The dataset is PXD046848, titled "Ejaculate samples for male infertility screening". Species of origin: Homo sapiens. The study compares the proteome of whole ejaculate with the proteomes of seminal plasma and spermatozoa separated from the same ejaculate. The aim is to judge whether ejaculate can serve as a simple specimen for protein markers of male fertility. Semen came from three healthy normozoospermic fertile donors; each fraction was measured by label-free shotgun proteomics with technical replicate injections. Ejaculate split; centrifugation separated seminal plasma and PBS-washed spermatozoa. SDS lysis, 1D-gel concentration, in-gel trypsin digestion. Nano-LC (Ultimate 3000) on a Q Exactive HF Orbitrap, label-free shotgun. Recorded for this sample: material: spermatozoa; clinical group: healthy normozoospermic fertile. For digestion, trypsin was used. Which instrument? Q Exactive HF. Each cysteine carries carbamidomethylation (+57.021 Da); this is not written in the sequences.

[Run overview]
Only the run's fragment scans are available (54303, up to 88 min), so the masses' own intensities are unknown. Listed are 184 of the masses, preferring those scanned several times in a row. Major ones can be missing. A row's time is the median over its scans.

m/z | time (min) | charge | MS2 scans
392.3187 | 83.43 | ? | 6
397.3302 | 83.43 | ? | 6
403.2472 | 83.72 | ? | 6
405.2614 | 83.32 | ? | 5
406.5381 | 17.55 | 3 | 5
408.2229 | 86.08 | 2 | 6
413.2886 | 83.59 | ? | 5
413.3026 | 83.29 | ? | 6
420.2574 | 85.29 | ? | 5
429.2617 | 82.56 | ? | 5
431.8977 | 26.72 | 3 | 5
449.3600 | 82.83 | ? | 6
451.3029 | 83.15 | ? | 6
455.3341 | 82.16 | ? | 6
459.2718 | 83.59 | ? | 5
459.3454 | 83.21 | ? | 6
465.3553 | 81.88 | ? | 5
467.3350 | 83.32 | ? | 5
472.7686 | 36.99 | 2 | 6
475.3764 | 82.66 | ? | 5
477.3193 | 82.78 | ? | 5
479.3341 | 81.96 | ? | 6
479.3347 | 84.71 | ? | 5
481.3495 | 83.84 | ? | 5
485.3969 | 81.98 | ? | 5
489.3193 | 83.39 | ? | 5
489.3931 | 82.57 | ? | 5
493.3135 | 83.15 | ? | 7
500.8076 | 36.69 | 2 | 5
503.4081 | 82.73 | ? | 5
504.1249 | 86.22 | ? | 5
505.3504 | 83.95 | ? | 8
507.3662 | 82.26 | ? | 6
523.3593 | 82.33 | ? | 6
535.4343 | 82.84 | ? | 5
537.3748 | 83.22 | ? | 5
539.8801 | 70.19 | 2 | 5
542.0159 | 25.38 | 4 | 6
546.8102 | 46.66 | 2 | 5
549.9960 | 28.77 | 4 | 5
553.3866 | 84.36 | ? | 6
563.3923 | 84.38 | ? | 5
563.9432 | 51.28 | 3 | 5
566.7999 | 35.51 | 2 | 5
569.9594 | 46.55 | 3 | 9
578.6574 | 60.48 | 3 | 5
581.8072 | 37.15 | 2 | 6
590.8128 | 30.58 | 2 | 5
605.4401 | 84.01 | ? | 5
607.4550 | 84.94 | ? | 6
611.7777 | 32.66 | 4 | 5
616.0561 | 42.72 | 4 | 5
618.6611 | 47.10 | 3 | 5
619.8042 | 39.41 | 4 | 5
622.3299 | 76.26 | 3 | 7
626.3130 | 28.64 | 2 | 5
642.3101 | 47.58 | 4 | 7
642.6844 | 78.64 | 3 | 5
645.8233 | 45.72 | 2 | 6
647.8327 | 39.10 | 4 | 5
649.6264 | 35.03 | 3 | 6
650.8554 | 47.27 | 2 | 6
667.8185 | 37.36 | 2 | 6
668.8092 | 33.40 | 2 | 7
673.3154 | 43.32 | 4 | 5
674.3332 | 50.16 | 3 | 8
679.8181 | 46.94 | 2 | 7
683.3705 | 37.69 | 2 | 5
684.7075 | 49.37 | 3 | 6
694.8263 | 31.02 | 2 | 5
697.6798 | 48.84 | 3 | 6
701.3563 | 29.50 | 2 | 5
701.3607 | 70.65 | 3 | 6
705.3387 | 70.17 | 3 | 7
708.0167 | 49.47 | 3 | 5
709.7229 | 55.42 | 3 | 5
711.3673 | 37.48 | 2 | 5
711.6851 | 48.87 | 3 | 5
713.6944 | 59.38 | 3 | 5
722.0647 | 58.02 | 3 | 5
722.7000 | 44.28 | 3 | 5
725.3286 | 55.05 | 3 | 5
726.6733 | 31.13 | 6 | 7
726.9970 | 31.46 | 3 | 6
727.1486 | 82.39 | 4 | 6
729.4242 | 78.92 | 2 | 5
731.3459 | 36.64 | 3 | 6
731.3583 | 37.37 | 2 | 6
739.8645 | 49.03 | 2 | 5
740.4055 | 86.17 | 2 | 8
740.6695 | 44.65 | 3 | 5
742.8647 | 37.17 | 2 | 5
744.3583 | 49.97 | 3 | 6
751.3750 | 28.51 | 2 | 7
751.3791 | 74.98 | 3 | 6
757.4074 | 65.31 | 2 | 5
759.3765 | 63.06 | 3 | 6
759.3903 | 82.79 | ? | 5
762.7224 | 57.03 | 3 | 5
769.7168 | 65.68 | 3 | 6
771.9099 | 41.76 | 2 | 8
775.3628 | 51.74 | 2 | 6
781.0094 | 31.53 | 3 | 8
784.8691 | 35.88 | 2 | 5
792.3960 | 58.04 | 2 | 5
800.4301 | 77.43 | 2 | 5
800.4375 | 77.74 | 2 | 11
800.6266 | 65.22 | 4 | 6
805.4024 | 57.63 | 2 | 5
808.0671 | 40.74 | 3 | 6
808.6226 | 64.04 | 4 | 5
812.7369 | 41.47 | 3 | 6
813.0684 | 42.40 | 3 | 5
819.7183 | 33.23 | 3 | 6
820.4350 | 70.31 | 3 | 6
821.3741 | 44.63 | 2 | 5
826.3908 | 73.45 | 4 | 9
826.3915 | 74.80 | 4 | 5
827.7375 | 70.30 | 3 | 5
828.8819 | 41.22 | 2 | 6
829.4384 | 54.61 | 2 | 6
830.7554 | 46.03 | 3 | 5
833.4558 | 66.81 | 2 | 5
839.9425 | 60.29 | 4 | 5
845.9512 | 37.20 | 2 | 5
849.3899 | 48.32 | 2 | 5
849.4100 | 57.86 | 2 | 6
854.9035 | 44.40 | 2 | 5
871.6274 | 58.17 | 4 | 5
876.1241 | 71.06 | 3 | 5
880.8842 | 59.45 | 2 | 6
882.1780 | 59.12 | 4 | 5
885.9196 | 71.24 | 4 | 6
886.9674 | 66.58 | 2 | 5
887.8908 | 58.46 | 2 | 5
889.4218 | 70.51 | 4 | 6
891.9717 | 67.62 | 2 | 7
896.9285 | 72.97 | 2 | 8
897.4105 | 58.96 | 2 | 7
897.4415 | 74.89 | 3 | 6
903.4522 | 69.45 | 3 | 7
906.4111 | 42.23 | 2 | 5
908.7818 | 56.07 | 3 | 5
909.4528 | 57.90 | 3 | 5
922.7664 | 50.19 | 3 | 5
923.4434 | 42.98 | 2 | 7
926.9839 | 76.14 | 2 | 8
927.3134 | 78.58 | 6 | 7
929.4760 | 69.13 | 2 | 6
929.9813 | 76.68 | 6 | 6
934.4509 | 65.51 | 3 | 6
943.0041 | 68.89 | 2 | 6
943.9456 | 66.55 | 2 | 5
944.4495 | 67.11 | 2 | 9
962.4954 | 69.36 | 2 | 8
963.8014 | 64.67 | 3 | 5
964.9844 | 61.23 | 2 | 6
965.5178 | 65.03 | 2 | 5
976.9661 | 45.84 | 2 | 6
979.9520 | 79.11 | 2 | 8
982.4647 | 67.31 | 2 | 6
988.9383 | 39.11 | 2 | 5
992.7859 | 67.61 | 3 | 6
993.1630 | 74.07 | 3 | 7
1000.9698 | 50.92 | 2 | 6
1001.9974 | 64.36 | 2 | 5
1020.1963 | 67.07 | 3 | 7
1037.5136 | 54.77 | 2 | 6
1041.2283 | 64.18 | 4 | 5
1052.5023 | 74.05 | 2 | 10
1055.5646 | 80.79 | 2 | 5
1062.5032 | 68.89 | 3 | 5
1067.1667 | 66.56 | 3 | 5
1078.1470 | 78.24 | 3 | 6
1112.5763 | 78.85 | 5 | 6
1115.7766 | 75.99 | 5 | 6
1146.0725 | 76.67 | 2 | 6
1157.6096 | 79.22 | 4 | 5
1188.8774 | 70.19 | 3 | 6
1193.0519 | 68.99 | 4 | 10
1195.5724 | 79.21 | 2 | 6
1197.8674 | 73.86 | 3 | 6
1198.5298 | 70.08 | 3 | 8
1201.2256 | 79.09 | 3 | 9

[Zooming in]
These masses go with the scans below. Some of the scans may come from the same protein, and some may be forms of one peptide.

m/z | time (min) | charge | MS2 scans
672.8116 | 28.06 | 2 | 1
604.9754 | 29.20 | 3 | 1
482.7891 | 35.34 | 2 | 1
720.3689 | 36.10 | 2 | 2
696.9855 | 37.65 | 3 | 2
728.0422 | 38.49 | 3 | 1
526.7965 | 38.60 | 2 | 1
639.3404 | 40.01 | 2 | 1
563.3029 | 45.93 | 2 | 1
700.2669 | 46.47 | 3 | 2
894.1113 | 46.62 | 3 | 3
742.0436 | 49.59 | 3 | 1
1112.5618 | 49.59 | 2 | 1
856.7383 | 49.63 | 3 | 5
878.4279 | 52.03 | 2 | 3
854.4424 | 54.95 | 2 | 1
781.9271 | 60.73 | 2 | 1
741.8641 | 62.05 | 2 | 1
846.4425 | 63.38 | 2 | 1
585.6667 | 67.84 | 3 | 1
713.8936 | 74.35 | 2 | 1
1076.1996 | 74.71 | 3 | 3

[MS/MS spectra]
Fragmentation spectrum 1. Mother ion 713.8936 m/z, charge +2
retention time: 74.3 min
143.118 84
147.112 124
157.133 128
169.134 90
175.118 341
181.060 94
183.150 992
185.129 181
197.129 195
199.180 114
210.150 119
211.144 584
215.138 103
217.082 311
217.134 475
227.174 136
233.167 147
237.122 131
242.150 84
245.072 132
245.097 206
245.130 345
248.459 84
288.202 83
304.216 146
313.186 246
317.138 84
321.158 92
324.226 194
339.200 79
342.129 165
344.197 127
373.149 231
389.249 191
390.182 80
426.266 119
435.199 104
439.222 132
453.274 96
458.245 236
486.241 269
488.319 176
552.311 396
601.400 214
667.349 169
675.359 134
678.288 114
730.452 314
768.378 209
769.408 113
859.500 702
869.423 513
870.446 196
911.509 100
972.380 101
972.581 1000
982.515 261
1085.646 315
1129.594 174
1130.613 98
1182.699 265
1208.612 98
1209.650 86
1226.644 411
Rank 1: DEPLLEELVTLR, very strong, 99%
Ion assignments: 175.118 y(1), 288.202 y(2), 389.249 y(3), 488.319 y(4), 601.400 y(5), 730.452 y(6), 859.500 y(7), 972.581 y(8), 1085.646 y(9), 1182.699 y(10), 245.072 b(2), 342.129 b(3), 217.082 a(2), 324.226 internal-PLL
Probable co-eluting peptide: IAAGLPM(+15.99)AGIPFLTTDLTYR, charge 3, m/z 713.06; its peaks: 185.129 b(2), 313.186 b(4), 426.266 b(5), 552.311 y(4), 982.515 y(8), 1226.644 y(10)

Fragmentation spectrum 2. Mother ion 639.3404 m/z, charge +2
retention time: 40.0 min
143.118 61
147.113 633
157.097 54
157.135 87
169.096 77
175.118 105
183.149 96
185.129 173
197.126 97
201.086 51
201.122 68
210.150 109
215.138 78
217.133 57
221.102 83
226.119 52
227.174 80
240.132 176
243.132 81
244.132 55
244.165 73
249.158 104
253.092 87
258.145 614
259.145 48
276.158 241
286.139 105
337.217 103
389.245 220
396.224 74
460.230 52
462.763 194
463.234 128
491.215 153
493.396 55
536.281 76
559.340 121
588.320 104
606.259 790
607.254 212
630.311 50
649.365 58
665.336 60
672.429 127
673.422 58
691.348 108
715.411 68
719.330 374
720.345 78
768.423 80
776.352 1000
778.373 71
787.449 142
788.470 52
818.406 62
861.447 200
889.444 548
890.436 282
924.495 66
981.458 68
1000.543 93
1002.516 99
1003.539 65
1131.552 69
Rank 1: (-17.03)-QLEHDIGIIEK, very strong, 99%
Ion assignments: 147.113 y(1), 276.158 y(2), 389.245 y(3), 559.340 y(5), 672.429 y(6), 787.449 y(7), 462.763 y(8)(2+), 491.215 b(4), 606.259 b(5), 719.330 b(6), 776.352 b(7), 889.444 b(8), 1002.516 b(9), 1131.552 b(10), 258.145 y(2)-H2O, 197.126 a(2), 861.447 a(8), 215.138 internal-LE-CO, 227.174 internal-II, 243.132 internal-LE, 253.092 internal-HD, 286.139 internal-DIG

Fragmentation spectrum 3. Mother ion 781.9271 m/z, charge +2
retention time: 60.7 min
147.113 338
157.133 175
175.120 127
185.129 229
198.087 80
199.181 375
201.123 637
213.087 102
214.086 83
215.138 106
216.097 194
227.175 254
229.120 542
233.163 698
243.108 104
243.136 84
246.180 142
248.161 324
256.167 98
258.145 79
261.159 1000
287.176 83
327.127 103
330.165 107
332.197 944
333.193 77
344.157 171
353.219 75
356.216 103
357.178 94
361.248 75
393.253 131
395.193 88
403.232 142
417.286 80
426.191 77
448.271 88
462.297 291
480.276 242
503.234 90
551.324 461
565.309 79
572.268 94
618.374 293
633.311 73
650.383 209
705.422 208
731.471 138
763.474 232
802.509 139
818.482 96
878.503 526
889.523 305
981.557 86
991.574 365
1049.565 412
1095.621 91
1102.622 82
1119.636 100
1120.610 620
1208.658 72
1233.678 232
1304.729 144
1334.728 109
Rank 1: VETNQLDLVASFVK, very strong, 99%
Ion assignments: 147.113 y(1), 246.180 y(2), 393.253 y(3), 480.276 y(4), 551.324 y(5), 650.383 y(6), 763.474 y(7), 878.503 y(8), 991.574 y(9), 1119.636 y(10), 1233.678 y(11), 1334.728 y(12), 229.120 b(2), 330.165 b(3), 572.268 b(5), 1102.622 y(10)-NH3, 426.191 b(4)-H2O, 201.123 a(2), 258.145 internal-VAS, 344.157 internal-TNQ, 357.178 internal-QLD

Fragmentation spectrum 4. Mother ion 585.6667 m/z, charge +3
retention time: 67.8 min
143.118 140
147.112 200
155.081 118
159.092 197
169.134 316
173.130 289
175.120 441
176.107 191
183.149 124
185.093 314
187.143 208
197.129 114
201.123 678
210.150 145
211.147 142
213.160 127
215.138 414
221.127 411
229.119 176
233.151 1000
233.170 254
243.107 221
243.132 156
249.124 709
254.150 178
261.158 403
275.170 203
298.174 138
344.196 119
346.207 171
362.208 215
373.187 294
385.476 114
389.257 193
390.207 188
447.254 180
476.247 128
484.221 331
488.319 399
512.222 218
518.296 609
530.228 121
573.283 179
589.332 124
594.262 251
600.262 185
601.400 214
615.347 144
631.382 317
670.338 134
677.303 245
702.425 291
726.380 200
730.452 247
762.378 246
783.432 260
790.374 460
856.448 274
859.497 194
Against scan 1, this peptide measures about 328.21 Da heavier. Recurring here: scan 1's y(1), y(3), y(4), y(5), y(6) and y(7). Moved by the same mass: that scan's b(2) to 573.283 (b(5) here), b(3) to 670.338 (b(6) here).
Rank 1: SLKDEPLLEELVTLR, very strong, 99%
Ion assignments: 175.120 y(1), 389.257 y(3), 488.319 y(4), 601.400 y(5), 730.452 y(6), 859.497 y(7), 201.123 b(2), 573.283 b(5), 670.338 b(6), 783.432 b(7), 173.130 a(2)

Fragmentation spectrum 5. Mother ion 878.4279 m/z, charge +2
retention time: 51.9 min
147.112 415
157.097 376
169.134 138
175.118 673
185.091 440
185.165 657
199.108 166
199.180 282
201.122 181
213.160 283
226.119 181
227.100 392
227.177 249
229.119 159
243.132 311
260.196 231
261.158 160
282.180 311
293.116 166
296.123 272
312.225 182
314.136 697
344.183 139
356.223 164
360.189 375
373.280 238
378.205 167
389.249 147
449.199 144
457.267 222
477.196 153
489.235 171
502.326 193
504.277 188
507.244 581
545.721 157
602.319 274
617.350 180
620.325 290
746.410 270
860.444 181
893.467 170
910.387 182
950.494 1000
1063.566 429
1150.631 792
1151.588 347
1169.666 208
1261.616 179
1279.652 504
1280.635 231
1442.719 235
Rank 1: SPEYESLGFELTVER, very strong, 99%
Ion assignments: 175.118 y(1), 504.277 y(4), 617.350 y(5), 746.410 y(6), 893.467 y(7), 950.494 y(8), 1063.566 y(9), 1150.631 y(10), 1279.652 y(11), 1442.719 y(12), 185.091 b(2), 314.136 b(3), 477.196 b(4), 296.123 b(3)-H2O, 157.097 a(2), 449.199 a(4), 199.108 internal-PE-CO, 201.122 internal-SL, 227.100 internal-PE, 229.119 internal-VE, 243.132 internal-EL, 344.183 internal-ELT

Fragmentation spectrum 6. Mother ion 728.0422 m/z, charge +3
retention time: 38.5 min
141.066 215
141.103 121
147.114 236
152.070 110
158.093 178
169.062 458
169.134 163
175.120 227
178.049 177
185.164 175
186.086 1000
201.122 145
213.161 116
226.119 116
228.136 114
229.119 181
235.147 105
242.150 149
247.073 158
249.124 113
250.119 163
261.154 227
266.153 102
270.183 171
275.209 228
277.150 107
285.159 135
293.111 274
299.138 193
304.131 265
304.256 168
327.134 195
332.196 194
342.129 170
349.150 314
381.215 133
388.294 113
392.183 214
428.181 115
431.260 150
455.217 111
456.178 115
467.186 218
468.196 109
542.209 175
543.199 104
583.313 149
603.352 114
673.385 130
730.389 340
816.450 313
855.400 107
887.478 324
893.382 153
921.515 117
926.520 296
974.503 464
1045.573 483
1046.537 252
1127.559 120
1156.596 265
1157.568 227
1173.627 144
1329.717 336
Rank 1: ANYYEVLGVQASASPEDIKK, very strong, 99%
Ion assignments: 147.114 y(1), 275.209 y(2), 388.294 y(3), 816.450 y(7), 887.478 y(8), 974.503 y(9), 1045.573 y(10), 1173.627 y(11), 1329.717 y(13), 186.086 b(2), 349.150 b(3), 1156.596 y(11)-NH3, 169.062 b(2)-NH3, 158.093 a(2), 270.183 internal-VLG, 285.159 internal-GVQ, 342.129 internal-PED, 392.183 internal-YEV, 455.217 internal-PEDI, 456.178 internal-YYE, 583.313 internal-PEDIK

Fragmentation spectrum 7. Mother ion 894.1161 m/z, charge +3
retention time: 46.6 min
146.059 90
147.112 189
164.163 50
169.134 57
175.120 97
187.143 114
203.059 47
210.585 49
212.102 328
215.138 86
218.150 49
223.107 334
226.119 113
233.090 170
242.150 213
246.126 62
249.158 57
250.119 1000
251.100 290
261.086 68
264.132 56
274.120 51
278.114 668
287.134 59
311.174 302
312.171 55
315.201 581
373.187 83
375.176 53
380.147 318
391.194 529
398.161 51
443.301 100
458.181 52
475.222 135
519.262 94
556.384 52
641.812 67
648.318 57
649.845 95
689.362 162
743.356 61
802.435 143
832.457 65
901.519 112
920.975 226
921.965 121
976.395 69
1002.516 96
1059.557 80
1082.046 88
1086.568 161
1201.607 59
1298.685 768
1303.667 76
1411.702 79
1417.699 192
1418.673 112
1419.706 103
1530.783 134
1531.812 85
Rank 1: NYLQYGTPNVLNEDVQEM(+15.99)LKPAK, very strong, 99%
Ion assignments: 147.112 y(1), 218.150 y(2), 315.201 y(3), 443.301 y(4), 556.384 y(5), 832.457 y(7), 1303.667 y(11), 1417.699 y(12), 1530.783 y(13), 920.975 y(16)(2+), 278.114 b(2), 391.194 b(3), 519.262 b(4), 261.086 b(2)-NH3, 373.187 b(3)-H2O, 250.119 a(2), 212.102 internal-PN, 242.150 internal-LQ, 311.174 internal-PNV

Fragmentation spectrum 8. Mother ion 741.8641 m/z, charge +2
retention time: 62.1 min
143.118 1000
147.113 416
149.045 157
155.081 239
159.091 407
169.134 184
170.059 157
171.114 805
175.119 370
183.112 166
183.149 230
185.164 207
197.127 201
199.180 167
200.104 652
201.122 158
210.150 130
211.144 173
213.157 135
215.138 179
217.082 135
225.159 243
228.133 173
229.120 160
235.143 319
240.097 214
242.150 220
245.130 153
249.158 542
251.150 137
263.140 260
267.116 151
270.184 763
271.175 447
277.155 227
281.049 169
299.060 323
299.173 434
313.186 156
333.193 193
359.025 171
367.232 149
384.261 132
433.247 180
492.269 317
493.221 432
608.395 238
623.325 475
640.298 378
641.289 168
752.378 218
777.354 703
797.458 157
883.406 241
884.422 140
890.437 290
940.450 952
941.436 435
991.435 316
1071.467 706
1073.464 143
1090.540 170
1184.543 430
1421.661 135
Rank 1: AGAVLMGMEGPFFR, very strong, 99%
Ion assignments: 175.119 y(1), 623.325 y(5), 752.378 y(6), 883.406 y(7), 940.450 y(8), 1071.467 y(9), 1184.543 y(10), 200.104 b(3), 299.173 b(4), 271.175 a(4), 228.133 internal-GAV
Probable co-eluting peptide: GLVYIQQTDDSLIHFCWK, charge 3, m/z 741.70; its peaks: 147.113 y(1), 171.114 b(2), 333.193 y(2), 433.247 b(4), 493.221 y(3), 777.354 y(5), 890.437 y(6)

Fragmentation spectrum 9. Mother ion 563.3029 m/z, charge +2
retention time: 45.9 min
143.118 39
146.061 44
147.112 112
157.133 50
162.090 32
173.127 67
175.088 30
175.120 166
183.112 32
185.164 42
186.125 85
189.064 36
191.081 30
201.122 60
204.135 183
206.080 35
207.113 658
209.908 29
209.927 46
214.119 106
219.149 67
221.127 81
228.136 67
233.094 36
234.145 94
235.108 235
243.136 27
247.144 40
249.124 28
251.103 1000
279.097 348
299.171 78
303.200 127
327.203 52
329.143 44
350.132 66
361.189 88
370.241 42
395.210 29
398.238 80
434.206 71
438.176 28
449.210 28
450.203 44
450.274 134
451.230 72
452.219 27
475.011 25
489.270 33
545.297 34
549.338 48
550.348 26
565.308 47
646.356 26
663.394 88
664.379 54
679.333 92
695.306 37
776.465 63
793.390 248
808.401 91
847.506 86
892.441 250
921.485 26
Rank 1: DYALNVFVGK, very strong, 99%
Ion assignments: 147.112 y(1), 204.135 y(2), 303.200 y(3), 450.274 y(4), 549.338 y(5), 663.394 y(6), 776.465 y(7), 847.506 y(8), 279.097 b(2), 350.132 b(3), 186.125 y(2)-H2O, 646.356 y(6)-NH3, 251.103 a(2), 299.171 internal-ALN, 327.203 internal-LNV, 361.189 internal-NVF, 398.238 internal-ALNV

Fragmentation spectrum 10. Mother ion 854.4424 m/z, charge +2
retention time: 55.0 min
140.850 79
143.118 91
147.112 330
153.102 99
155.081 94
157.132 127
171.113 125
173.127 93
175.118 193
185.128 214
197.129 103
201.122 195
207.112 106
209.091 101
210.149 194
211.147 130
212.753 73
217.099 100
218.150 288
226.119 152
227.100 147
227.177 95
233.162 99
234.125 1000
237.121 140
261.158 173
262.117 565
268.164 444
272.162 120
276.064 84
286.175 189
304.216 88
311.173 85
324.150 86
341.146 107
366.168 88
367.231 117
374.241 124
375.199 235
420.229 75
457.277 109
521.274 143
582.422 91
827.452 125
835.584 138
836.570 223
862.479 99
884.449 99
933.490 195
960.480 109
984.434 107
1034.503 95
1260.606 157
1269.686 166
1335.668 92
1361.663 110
Rank 1: NFINTNAADIIM(+15.99)GVAK, very strong, 99%
Ion assignments: 147.112 y(1), 218.150 y(2), 374.241 y(4), 521.274 y(5), 862.479 y(8), 933.490 y(9), 262.117 b(2), 375.199 b(3), 201.122 y(2)-NH3, 457.277 y(5)-CH4SO, 234.125 a(2)

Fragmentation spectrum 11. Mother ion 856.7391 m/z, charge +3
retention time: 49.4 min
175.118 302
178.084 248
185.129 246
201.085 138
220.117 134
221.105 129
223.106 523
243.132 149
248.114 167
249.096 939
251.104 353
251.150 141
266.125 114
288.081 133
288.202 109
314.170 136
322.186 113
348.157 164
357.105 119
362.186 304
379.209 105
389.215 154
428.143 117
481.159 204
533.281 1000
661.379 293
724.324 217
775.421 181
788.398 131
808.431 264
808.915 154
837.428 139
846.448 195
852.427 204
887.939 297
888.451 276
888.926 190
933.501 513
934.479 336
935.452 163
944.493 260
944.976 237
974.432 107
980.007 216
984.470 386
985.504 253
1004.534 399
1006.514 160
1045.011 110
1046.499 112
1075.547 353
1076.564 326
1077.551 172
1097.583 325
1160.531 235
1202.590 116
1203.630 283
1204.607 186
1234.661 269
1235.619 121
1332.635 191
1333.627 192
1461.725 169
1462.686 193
Rank 1: none found

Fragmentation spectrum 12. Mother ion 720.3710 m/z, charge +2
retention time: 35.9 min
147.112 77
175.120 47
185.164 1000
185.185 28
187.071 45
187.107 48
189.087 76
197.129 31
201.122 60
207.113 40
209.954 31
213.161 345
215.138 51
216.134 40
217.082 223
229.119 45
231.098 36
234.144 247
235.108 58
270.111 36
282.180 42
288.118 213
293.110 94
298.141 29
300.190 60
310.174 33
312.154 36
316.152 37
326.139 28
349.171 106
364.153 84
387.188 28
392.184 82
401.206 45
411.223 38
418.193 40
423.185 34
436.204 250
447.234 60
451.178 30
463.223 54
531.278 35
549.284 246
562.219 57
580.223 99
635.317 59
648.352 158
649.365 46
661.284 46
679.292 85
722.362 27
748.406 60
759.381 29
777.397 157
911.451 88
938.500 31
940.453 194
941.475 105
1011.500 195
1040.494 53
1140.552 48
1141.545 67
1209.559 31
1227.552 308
Rank 1: LVSEAYEVLSDSK, strong, 90%
Ion assignments: 147.112 y(1), 234.144 y(2), 349.171 y(3), 436.204 y(4), 549.284 y(5), 648.352 y(6), 777.397 y(7), 940.453 y(8), 1011.500 y(9), 1140.552 y(10), 1227.552 y(11), 213.161 b(2), 300.190 b(3), 216.134 y(2)-H2O, 418.193 y(4)-H2O, 531.278 y(5)-H2O, 759.381 y(7)-H2O, 1209.559 y(11)-H2O, 282.180 b(3)-H2O, 411.223 b(4)-H2O, 185.164 a(2), 187.107 internal-VS, 189.087 internal-SE-CO, 201.122 internal-LS, 207.113 internal-AY-CO, 217.082 internal-SE, 229.119 internal-EV, 235.108 internal-AY, 288.118 internal-SEA, 293.110 internal-YE, 298.141 internal-VSE-H2O, 316.152 internal-VSE, 387.188 internal-VSEA, 392.184 internal-YEV, 451.178 internal-SEAY

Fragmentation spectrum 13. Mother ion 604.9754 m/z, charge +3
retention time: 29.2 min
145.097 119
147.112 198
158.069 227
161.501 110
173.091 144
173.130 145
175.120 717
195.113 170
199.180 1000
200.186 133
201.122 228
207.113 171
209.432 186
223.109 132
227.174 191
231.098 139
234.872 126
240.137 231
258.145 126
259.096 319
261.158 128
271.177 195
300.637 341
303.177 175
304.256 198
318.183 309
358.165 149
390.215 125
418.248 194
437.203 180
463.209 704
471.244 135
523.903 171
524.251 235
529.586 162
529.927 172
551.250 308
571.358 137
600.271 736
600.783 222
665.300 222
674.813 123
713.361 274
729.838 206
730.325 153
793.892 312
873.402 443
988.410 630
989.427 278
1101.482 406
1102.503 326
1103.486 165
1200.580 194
Rank 1: LLKEEVLDCLHCQR, very strong, 99%
Ion assignments: 175.120 y(1), 303.177 y(2), 463.209 y(3), 600.271 y(4), 300.637 y(4)(2+), 713.361 y(5), 988.410 y(7), 1101.482 y(8), 551.250 y(8)(2+), 1200.580 y(9), 600.783 y(9)(2+), 665.300 y(10)(2+), 729.838 y(11)(2+), 529.586 y(12)(3+), 227.174 b(2), 199.180 a(2), 240.137 internal-KE-H2O, 258.145 internal-KE, 471.244 internal-EEVL

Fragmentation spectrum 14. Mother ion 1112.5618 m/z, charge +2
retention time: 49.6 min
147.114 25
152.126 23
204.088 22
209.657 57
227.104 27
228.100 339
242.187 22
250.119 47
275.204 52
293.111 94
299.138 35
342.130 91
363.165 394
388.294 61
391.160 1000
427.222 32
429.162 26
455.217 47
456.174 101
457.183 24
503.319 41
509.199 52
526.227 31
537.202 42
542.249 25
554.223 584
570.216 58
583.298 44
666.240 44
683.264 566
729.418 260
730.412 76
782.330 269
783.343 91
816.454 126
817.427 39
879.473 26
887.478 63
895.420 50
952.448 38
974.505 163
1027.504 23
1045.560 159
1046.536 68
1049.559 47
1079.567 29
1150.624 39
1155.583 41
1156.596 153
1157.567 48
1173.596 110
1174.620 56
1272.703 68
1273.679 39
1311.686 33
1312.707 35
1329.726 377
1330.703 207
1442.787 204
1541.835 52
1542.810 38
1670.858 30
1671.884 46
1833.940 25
Compared with scan 6, the neutral mass is about 42.00 Da heavier. The peaks in common include that scan's y(1), y(2), y(3), y(7), y(8), y(9), y(10) and y(13). Shifted by that mass: that scan's b(3) to 391.160.
Rank 1: (+42.01)-ANYYEVLGVQASASPEDIKK, very strong, 99%
Ion assignments: 147.114 y(1), 275.204 y(2), 388.294 y(3), 503.319 y(4), 729.418 y(6), 816.454 y(7), 887.478 y(8), 974.505 y(9), 1045.560 y(10), 1173.596 y(11), 1272.703 y(12), 1329.726 y(13), 1442.787 y(14), 1541.835 y(15), 1833.940 y(17), 228.100 b(2), 391.160 b(3), 554.223 b(4), 683.264 b(5), 782.330 b(6), 895.420 b(7), 952.448 b(8), 1155.583 y(11)-H2O, 1156.596 y(11)-NH3, 1311.686 y(13)-H2O, 537.202 b(4)-NH3, 666.240 b(5)-NH3, 363.165 a(3), 526.227 a(4), 227.104 internal-PE, 242.187 internal-IK, 293.111 internal-YE, 342.130 internal-PED, 429.162 internal-SPED, 455.217 internal-PEDI, 456.174 internal-YYE, 570.216 internal-NYYE

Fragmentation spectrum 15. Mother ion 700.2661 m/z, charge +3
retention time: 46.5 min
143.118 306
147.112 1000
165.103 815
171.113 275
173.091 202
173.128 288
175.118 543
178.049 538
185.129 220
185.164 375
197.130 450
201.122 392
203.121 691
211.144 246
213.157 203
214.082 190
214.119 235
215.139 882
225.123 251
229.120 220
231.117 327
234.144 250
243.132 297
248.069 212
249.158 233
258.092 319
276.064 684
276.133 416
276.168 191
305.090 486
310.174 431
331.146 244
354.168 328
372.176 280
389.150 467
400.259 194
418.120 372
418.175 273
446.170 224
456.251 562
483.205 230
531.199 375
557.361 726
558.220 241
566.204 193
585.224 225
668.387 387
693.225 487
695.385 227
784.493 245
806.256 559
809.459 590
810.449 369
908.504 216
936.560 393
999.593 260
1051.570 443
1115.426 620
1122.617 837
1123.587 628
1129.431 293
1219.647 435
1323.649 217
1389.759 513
Rank 1: no confident match

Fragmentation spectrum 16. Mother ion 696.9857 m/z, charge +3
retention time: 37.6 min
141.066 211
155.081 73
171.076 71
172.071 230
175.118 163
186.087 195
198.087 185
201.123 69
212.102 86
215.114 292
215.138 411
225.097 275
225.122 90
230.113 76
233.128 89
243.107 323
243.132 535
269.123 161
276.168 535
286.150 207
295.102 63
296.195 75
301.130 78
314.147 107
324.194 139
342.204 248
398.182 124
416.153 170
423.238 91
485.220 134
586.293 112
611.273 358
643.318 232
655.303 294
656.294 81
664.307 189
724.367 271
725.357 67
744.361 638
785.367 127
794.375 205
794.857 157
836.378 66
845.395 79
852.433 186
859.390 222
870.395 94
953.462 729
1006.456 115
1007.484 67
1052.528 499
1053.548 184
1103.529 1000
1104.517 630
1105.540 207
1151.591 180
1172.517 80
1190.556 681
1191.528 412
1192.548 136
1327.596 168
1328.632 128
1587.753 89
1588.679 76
Rank 1: AGGGASTPYHSPFDTGYTFR, very strong, 99%
Ion assignments: 175.118 y(1), 423.238 y(3), 586.293 y(4), 643.318 y(5), 744.361 y(6), 859.390 y(7), 1006.456 y(8), 1103.529 y(9), 1190.556 y(10), 1327.596 y(11), 664.307 y(11)(2+), 1587.753 y(13), 794.375 y(13)(2+), 186.087 b(3), 243.107 b(4), 314.147 b(5), 1172.517 y(10)-H2O, 655.303 y(11)-H2O(2+), 785.367 y(13)-H2O(2+), 836.378 y(14)-NH3(2+), 225.097 b(4)-H2O, 215.114 a(4), 286.150 a(5), 172.071 internal-GGG, 398.182 internal-PYH
Probable co-eluting peptide: ELVVTQLGYDTR, charge 2, m/z 697.37; its peaks: 243.132 b(2), 276.168 y(2), 342.204 b(3), 611.273 y(5), 953.462 y(8), 1052.528 y(9)

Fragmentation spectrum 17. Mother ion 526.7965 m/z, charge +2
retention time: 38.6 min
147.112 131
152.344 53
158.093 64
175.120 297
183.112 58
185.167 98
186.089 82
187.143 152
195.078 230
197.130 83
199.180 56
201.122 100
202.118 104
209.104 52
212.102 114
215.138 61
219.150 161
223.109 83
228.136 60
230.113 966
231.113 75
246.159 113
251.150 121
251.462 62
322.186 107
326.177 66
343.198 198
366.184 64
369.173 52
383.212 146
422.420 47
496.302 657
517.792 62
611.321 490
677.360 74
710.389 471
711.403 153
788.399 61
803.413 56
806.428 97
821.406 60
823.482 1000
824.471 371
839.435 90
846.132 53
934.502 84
Rank 1: no reliable match

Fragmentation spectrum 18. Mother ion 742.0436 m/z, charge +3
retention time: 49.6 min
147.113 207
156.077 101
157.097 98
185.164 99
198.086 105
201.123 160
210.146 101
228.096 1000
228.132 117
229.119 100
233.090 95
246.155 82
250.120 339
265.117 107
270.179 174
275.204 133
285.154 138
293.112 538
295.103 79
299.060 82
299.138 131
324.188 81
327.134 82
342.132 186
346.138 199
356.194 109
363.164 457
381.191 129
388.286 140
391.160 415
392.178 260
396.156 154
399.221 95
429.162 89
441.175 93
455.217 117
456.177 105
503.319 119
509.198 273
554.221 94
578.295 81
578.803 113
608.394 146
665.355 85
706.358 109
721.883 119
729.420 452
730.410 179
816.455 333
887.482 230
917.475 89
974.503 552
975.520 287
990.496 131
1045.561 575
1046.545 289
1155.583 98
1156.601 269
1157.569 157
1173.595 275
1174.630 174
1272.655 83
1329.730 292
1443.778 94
The same neutral mass as scan 14, at another charge and at about the same time. Shared peaks include scan 14's y(3), y(4), y(6), y(7), y(8), y(9), y(10) and y(11).
Rank 1: (+42.01)-ANYYEVLGVQASASPEDIKK, very strong, 99%
Ion assignments: 147.113 y(1), 275.204 y(2), 388.286 y(3), 503.319 y(4), 729.420 y(6), 816.455 y(7), 887.482 y(8), 974.503 y(9), 1045.561 y(10), 1173.595 y(11), 1272.655 y(12), 665.355 y(13)(2+), 721.883 y(14)(2+), 917.475 y(17)(2+), 228.096 b(2), 391.160 b(3), 554.221 b(4), 1155.583 y(11)-H2O, 1156.601 y(11)-NH3, 578.295 y(11)-H2O(2+), 578.803 y(11)-NH3(2+), 990.496 y(18)-NH3(2+), 363.164 a(3), 157.097 internal-GV, 228.132 internal-VQ, 265.117 internal-YE-CO, 270.179 internal-VLG, 285.154 internal-GVQ, 293.112 internal-YE, 299.138 internal-YY-CO, 327.134 internal-YY, 392.178 internal-YEV, 399.221 internal-EVLG, 429.162 internal-SPED, 441.175 internal-NYY, 456.177 internal-YYE

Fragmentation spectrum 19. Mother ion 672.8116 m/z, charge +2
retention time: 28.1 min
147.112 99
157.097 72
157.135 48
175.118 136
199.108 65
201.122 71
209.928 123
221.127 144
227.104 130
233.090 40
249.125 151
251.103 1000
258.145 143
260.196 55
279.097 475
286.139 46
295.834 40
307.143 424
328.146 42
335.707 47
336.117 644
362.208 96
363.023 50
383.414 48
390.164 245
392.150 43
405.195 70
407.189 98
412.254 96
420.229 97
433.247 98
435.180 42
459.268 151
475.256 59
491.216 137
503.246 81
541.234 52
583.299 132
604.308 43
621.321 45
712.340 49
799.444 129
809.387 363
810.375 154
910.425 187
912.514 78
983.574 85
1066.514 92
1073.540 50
Rank 1: DYGVTPEYICK, very strong, 99%
Ion assignments: 147.112 y(1), 307.143 y(2), 420.229 y(3), 583.299 y(4), 712.340 y(5), 809.387 y(6), 405.195 y(6)(2+), 910.425 y(7), 1066.514 y(9), 279.097 b(2), 336.117 b(3), 435.180 b(4), 251.103 a(2), 407.189 a(4), 157.097 internal-GV, 199.108 internal-TP, 201.122 internal-VT, 227.104 internal-PE, 258.145 internal-GVT, 390.164 internal-PEY, 491.216 internal-TPEY, 503.246 internal-PEYI

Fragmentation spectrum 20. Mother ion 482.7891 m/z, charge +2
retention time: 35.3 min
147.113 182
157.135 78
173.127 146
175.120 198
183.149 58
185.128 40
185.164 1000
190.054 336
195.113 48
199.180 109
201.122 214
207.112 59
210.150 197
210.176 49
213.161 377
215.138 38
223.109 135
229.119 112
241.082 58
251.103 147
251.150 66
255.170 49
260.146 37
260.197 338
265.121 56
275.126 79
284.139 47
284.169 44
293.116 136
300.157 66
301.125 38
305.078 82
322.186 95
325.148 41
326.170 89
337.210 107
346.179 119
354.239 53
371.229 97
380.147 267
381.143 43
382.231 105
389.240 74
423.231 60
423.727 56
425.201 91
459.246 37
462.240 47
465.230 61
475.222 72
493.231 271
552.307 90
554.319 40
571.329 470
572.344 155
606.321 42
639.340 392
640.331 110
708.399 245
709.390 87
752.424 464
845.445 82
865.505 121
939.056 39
Rank 1: VLISYELK, very strong, 99%
Ion assignments: 147.113 y(1), 260.197 y(2), 389.240 y(3), 552.307 y(4), 639.340 y(5), 752.424 y(6), 865.505 y(7), 213.161 b(2), 371.229 y(3)-H2O, 185.164 a(2), 380.147 internal-SYE, 493.231 internal-ISYE

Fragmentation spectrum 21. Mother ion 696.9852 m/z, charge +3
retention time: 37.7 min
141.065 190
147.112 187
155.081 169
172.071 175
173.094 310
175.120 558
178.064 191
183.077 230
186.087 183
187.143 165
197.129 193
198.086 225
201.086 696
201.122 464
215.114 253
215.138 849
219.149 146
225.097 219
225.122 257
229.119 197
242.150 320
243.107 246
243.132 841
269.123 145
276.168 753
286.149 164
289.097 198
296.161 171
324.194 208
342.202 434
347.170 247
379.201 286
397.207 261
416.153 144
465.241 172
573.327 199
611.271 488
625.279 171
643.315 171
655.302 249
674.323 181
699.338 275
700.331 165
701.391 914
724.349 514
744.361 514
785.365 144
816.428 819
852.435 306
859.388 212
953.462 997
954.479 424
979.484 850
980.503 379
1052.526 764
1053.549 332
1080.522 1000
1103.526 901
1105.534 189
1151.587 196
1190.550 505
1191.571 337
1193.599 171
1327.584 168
Same precursor as scan 16 and at about the same time. Shared peaks include that scan's b(4), y(1), y(5), y(6), y(7), y(9), y(10) and y(11).
Rank 1: AGGGASTPYHSPFDTGYTFR, strong, 90%
Ion assignments: 175.120 y(1), 643.315 y(5), 744.361 y(6), 859.388 y(7), 1103.526 y(9), 1190.550 y(10), 1327.584 y(11), 186.087 b(3), 243.107 b(4), 655.302 y(11)-H2O(2+), 785.365 y(13)-H2O(2+), 225.097 b(4)-H2O, 215.114 a(4)
Probable co-eluting peptide: ELVVTQLGYDTR, charge 2, m/z 697.37; its peaks: 243.132 b(2), 342.202 b(3), 611.271 y(5), 953.462 y(8), 1052.526 y(9)

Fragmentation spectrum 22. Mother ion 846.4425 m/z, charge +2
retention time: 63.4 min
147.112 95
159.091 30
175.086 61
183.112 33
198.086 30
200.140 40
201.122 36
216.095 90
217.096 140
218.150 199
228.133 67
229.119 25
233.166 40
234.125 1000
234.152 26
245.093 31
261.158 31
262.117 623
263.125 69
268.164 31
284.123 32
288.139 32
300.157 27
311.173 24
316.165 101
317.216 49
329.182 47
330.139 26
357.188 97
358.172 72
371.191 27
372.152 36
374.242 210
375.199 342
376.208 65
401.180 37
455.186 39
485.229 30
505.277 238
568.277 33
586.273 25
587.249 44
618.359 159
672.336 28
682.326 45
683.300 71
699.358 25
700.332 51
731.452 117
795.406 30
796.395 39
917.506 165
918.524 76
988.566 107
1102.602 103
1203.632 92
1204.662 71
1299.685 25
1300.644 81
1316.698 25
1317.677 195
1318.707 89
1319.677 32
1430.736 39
Relative to scan 10, the neutral mass is about 16.00 Da lighter. Recurring here: that scan's b(2), b(3), y(1), y(2) and y(4). Shifted by that mass: scan 10's y(5) to 505.277, y(9) to 917.506.
Rank 1: NFINTNAADIIMGVAK, very strong, 99%
Ion assignments: 147.112 y(1), 218.150 y(2), 317.216 y(3), 374.242 y(4), 505.277 y(5), 618.359 y(6), 731.452 y(7), 917.506 y(9), 1102.602 y(11), 1203.632 y(12), 1317.677 y(13), 1430.736 y(14), 262.117 b(2), 375.199 b(3), 200.140 y(2)-H2O, 201.122 y(2)-NH3, 1299.685 y(13)-H2O, 245.093 b(2)-NH3, 357.188 b(3)-H2O, 358.172 b(3)-NH3, 1300.644 b(12)-H2O, 234.125 a(2), 198.086 internal-NT-H2O, 216.095 internal-NT, 228.133 internal-IN, 229.119 internal-DI, 261.158 internal-FI, 329.182 internal-INT, 330.139 internal-NTN, 371.191 internal-AADI, 372.152 internal-NAAD

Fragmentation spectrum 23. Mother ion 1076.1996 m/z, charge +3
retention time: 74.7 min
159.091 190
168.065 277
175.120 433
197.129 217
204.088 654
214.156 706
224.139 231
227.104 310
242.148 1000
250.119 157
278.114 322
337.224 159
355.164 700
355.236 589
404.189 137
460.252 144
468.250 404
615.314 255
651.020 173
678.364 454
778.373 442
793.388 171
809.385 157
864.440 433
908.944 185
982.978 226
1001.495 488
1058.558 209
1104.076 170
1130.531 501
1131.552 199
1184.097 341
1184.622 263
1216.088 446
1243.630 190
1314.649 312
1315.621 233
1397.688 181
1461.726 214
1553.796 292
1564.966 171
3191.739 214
Rank 1: no reliable match

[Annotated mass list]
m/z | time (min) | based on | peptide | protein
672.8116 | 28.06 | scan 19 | DYGVTPEYICK | ENKUR
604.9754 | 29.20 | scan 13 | LLKEEVLDCLHCQR | IZUMO2
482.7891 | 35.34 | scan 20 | VLISYELK | IZUMO2
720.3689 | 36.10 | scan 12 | LVSEAYEVLSDSK | DNAJB8
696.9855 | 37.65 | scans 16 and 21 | AGGGASTPYHSPFDTGYTFR | DNAJB8
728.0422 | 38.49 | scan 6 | ANYYEVLGVQASASPEDIKK | DNAJB8
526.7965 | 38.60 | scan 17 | unknown | -
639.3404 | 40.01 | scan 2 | (-17.03)-QLEHDIGIIEK | ENKUR
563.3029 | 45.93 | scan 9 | DYALNVFVGK | IZUMO2
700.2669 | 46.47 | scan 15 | unknown | -
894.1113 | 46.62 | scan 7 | NYLQYGTPNVLNEDVQEM(+15.99)LKPAK | DEFB129
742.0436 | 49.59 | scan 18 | (+42.01)-ANYYEVLGVQASASPEDIKK | DNAJB8
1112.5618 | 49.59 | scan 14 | (+42.01)-ANYYEVLGVQASASPEDIKK | DNAJB8
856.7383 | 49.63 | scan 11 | unknown | -
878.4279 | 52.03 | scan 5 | SPEYESLGFELTVER | NT5C2
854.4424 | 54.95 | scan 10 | NFINTNAADIIM(+15.99)GVAK | ENKUR
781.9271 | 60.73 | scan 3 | VETNQLDLVASFVK | IZUMO2
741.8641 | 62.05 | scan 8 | AGAVLMGMEGPFFR | IZUMO2
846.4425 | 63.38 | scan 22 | NFINTNAADIIMGVAK | ENKUR
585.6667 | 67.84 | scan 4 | SLKDEPLLEELVTLR | IZUMO2
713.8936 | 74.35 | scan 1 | DEPLLEELVTLR | IZUMO2
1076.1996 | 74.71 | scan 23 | unknown | -

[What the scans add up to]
- Scans 1, 3, 4, 8, 9, 13 and 20: 7 peptides of Izumo sperm-egg fusion protein 2 (IZUMO2, Q6UXV1). These scans cover residues 53-90, 100-114, 124-131 and 140-153 of its 221 residues.
- Scans 2, 10, 19 and 22: 3 peptides of Enkurin (ENKUR, Q8TC29). These scans cover residues 104-119, 150-160 and 236-246 of its 256 residues.
- Scans 6, 12, 14, 16, 18 and 21: 3 peptides of DnaJ homolog subfamily B member 8 (DNAJB8, Q8NHS0). These scans cover residues 2-21, 48-60 and 75-94 of its 232 residues.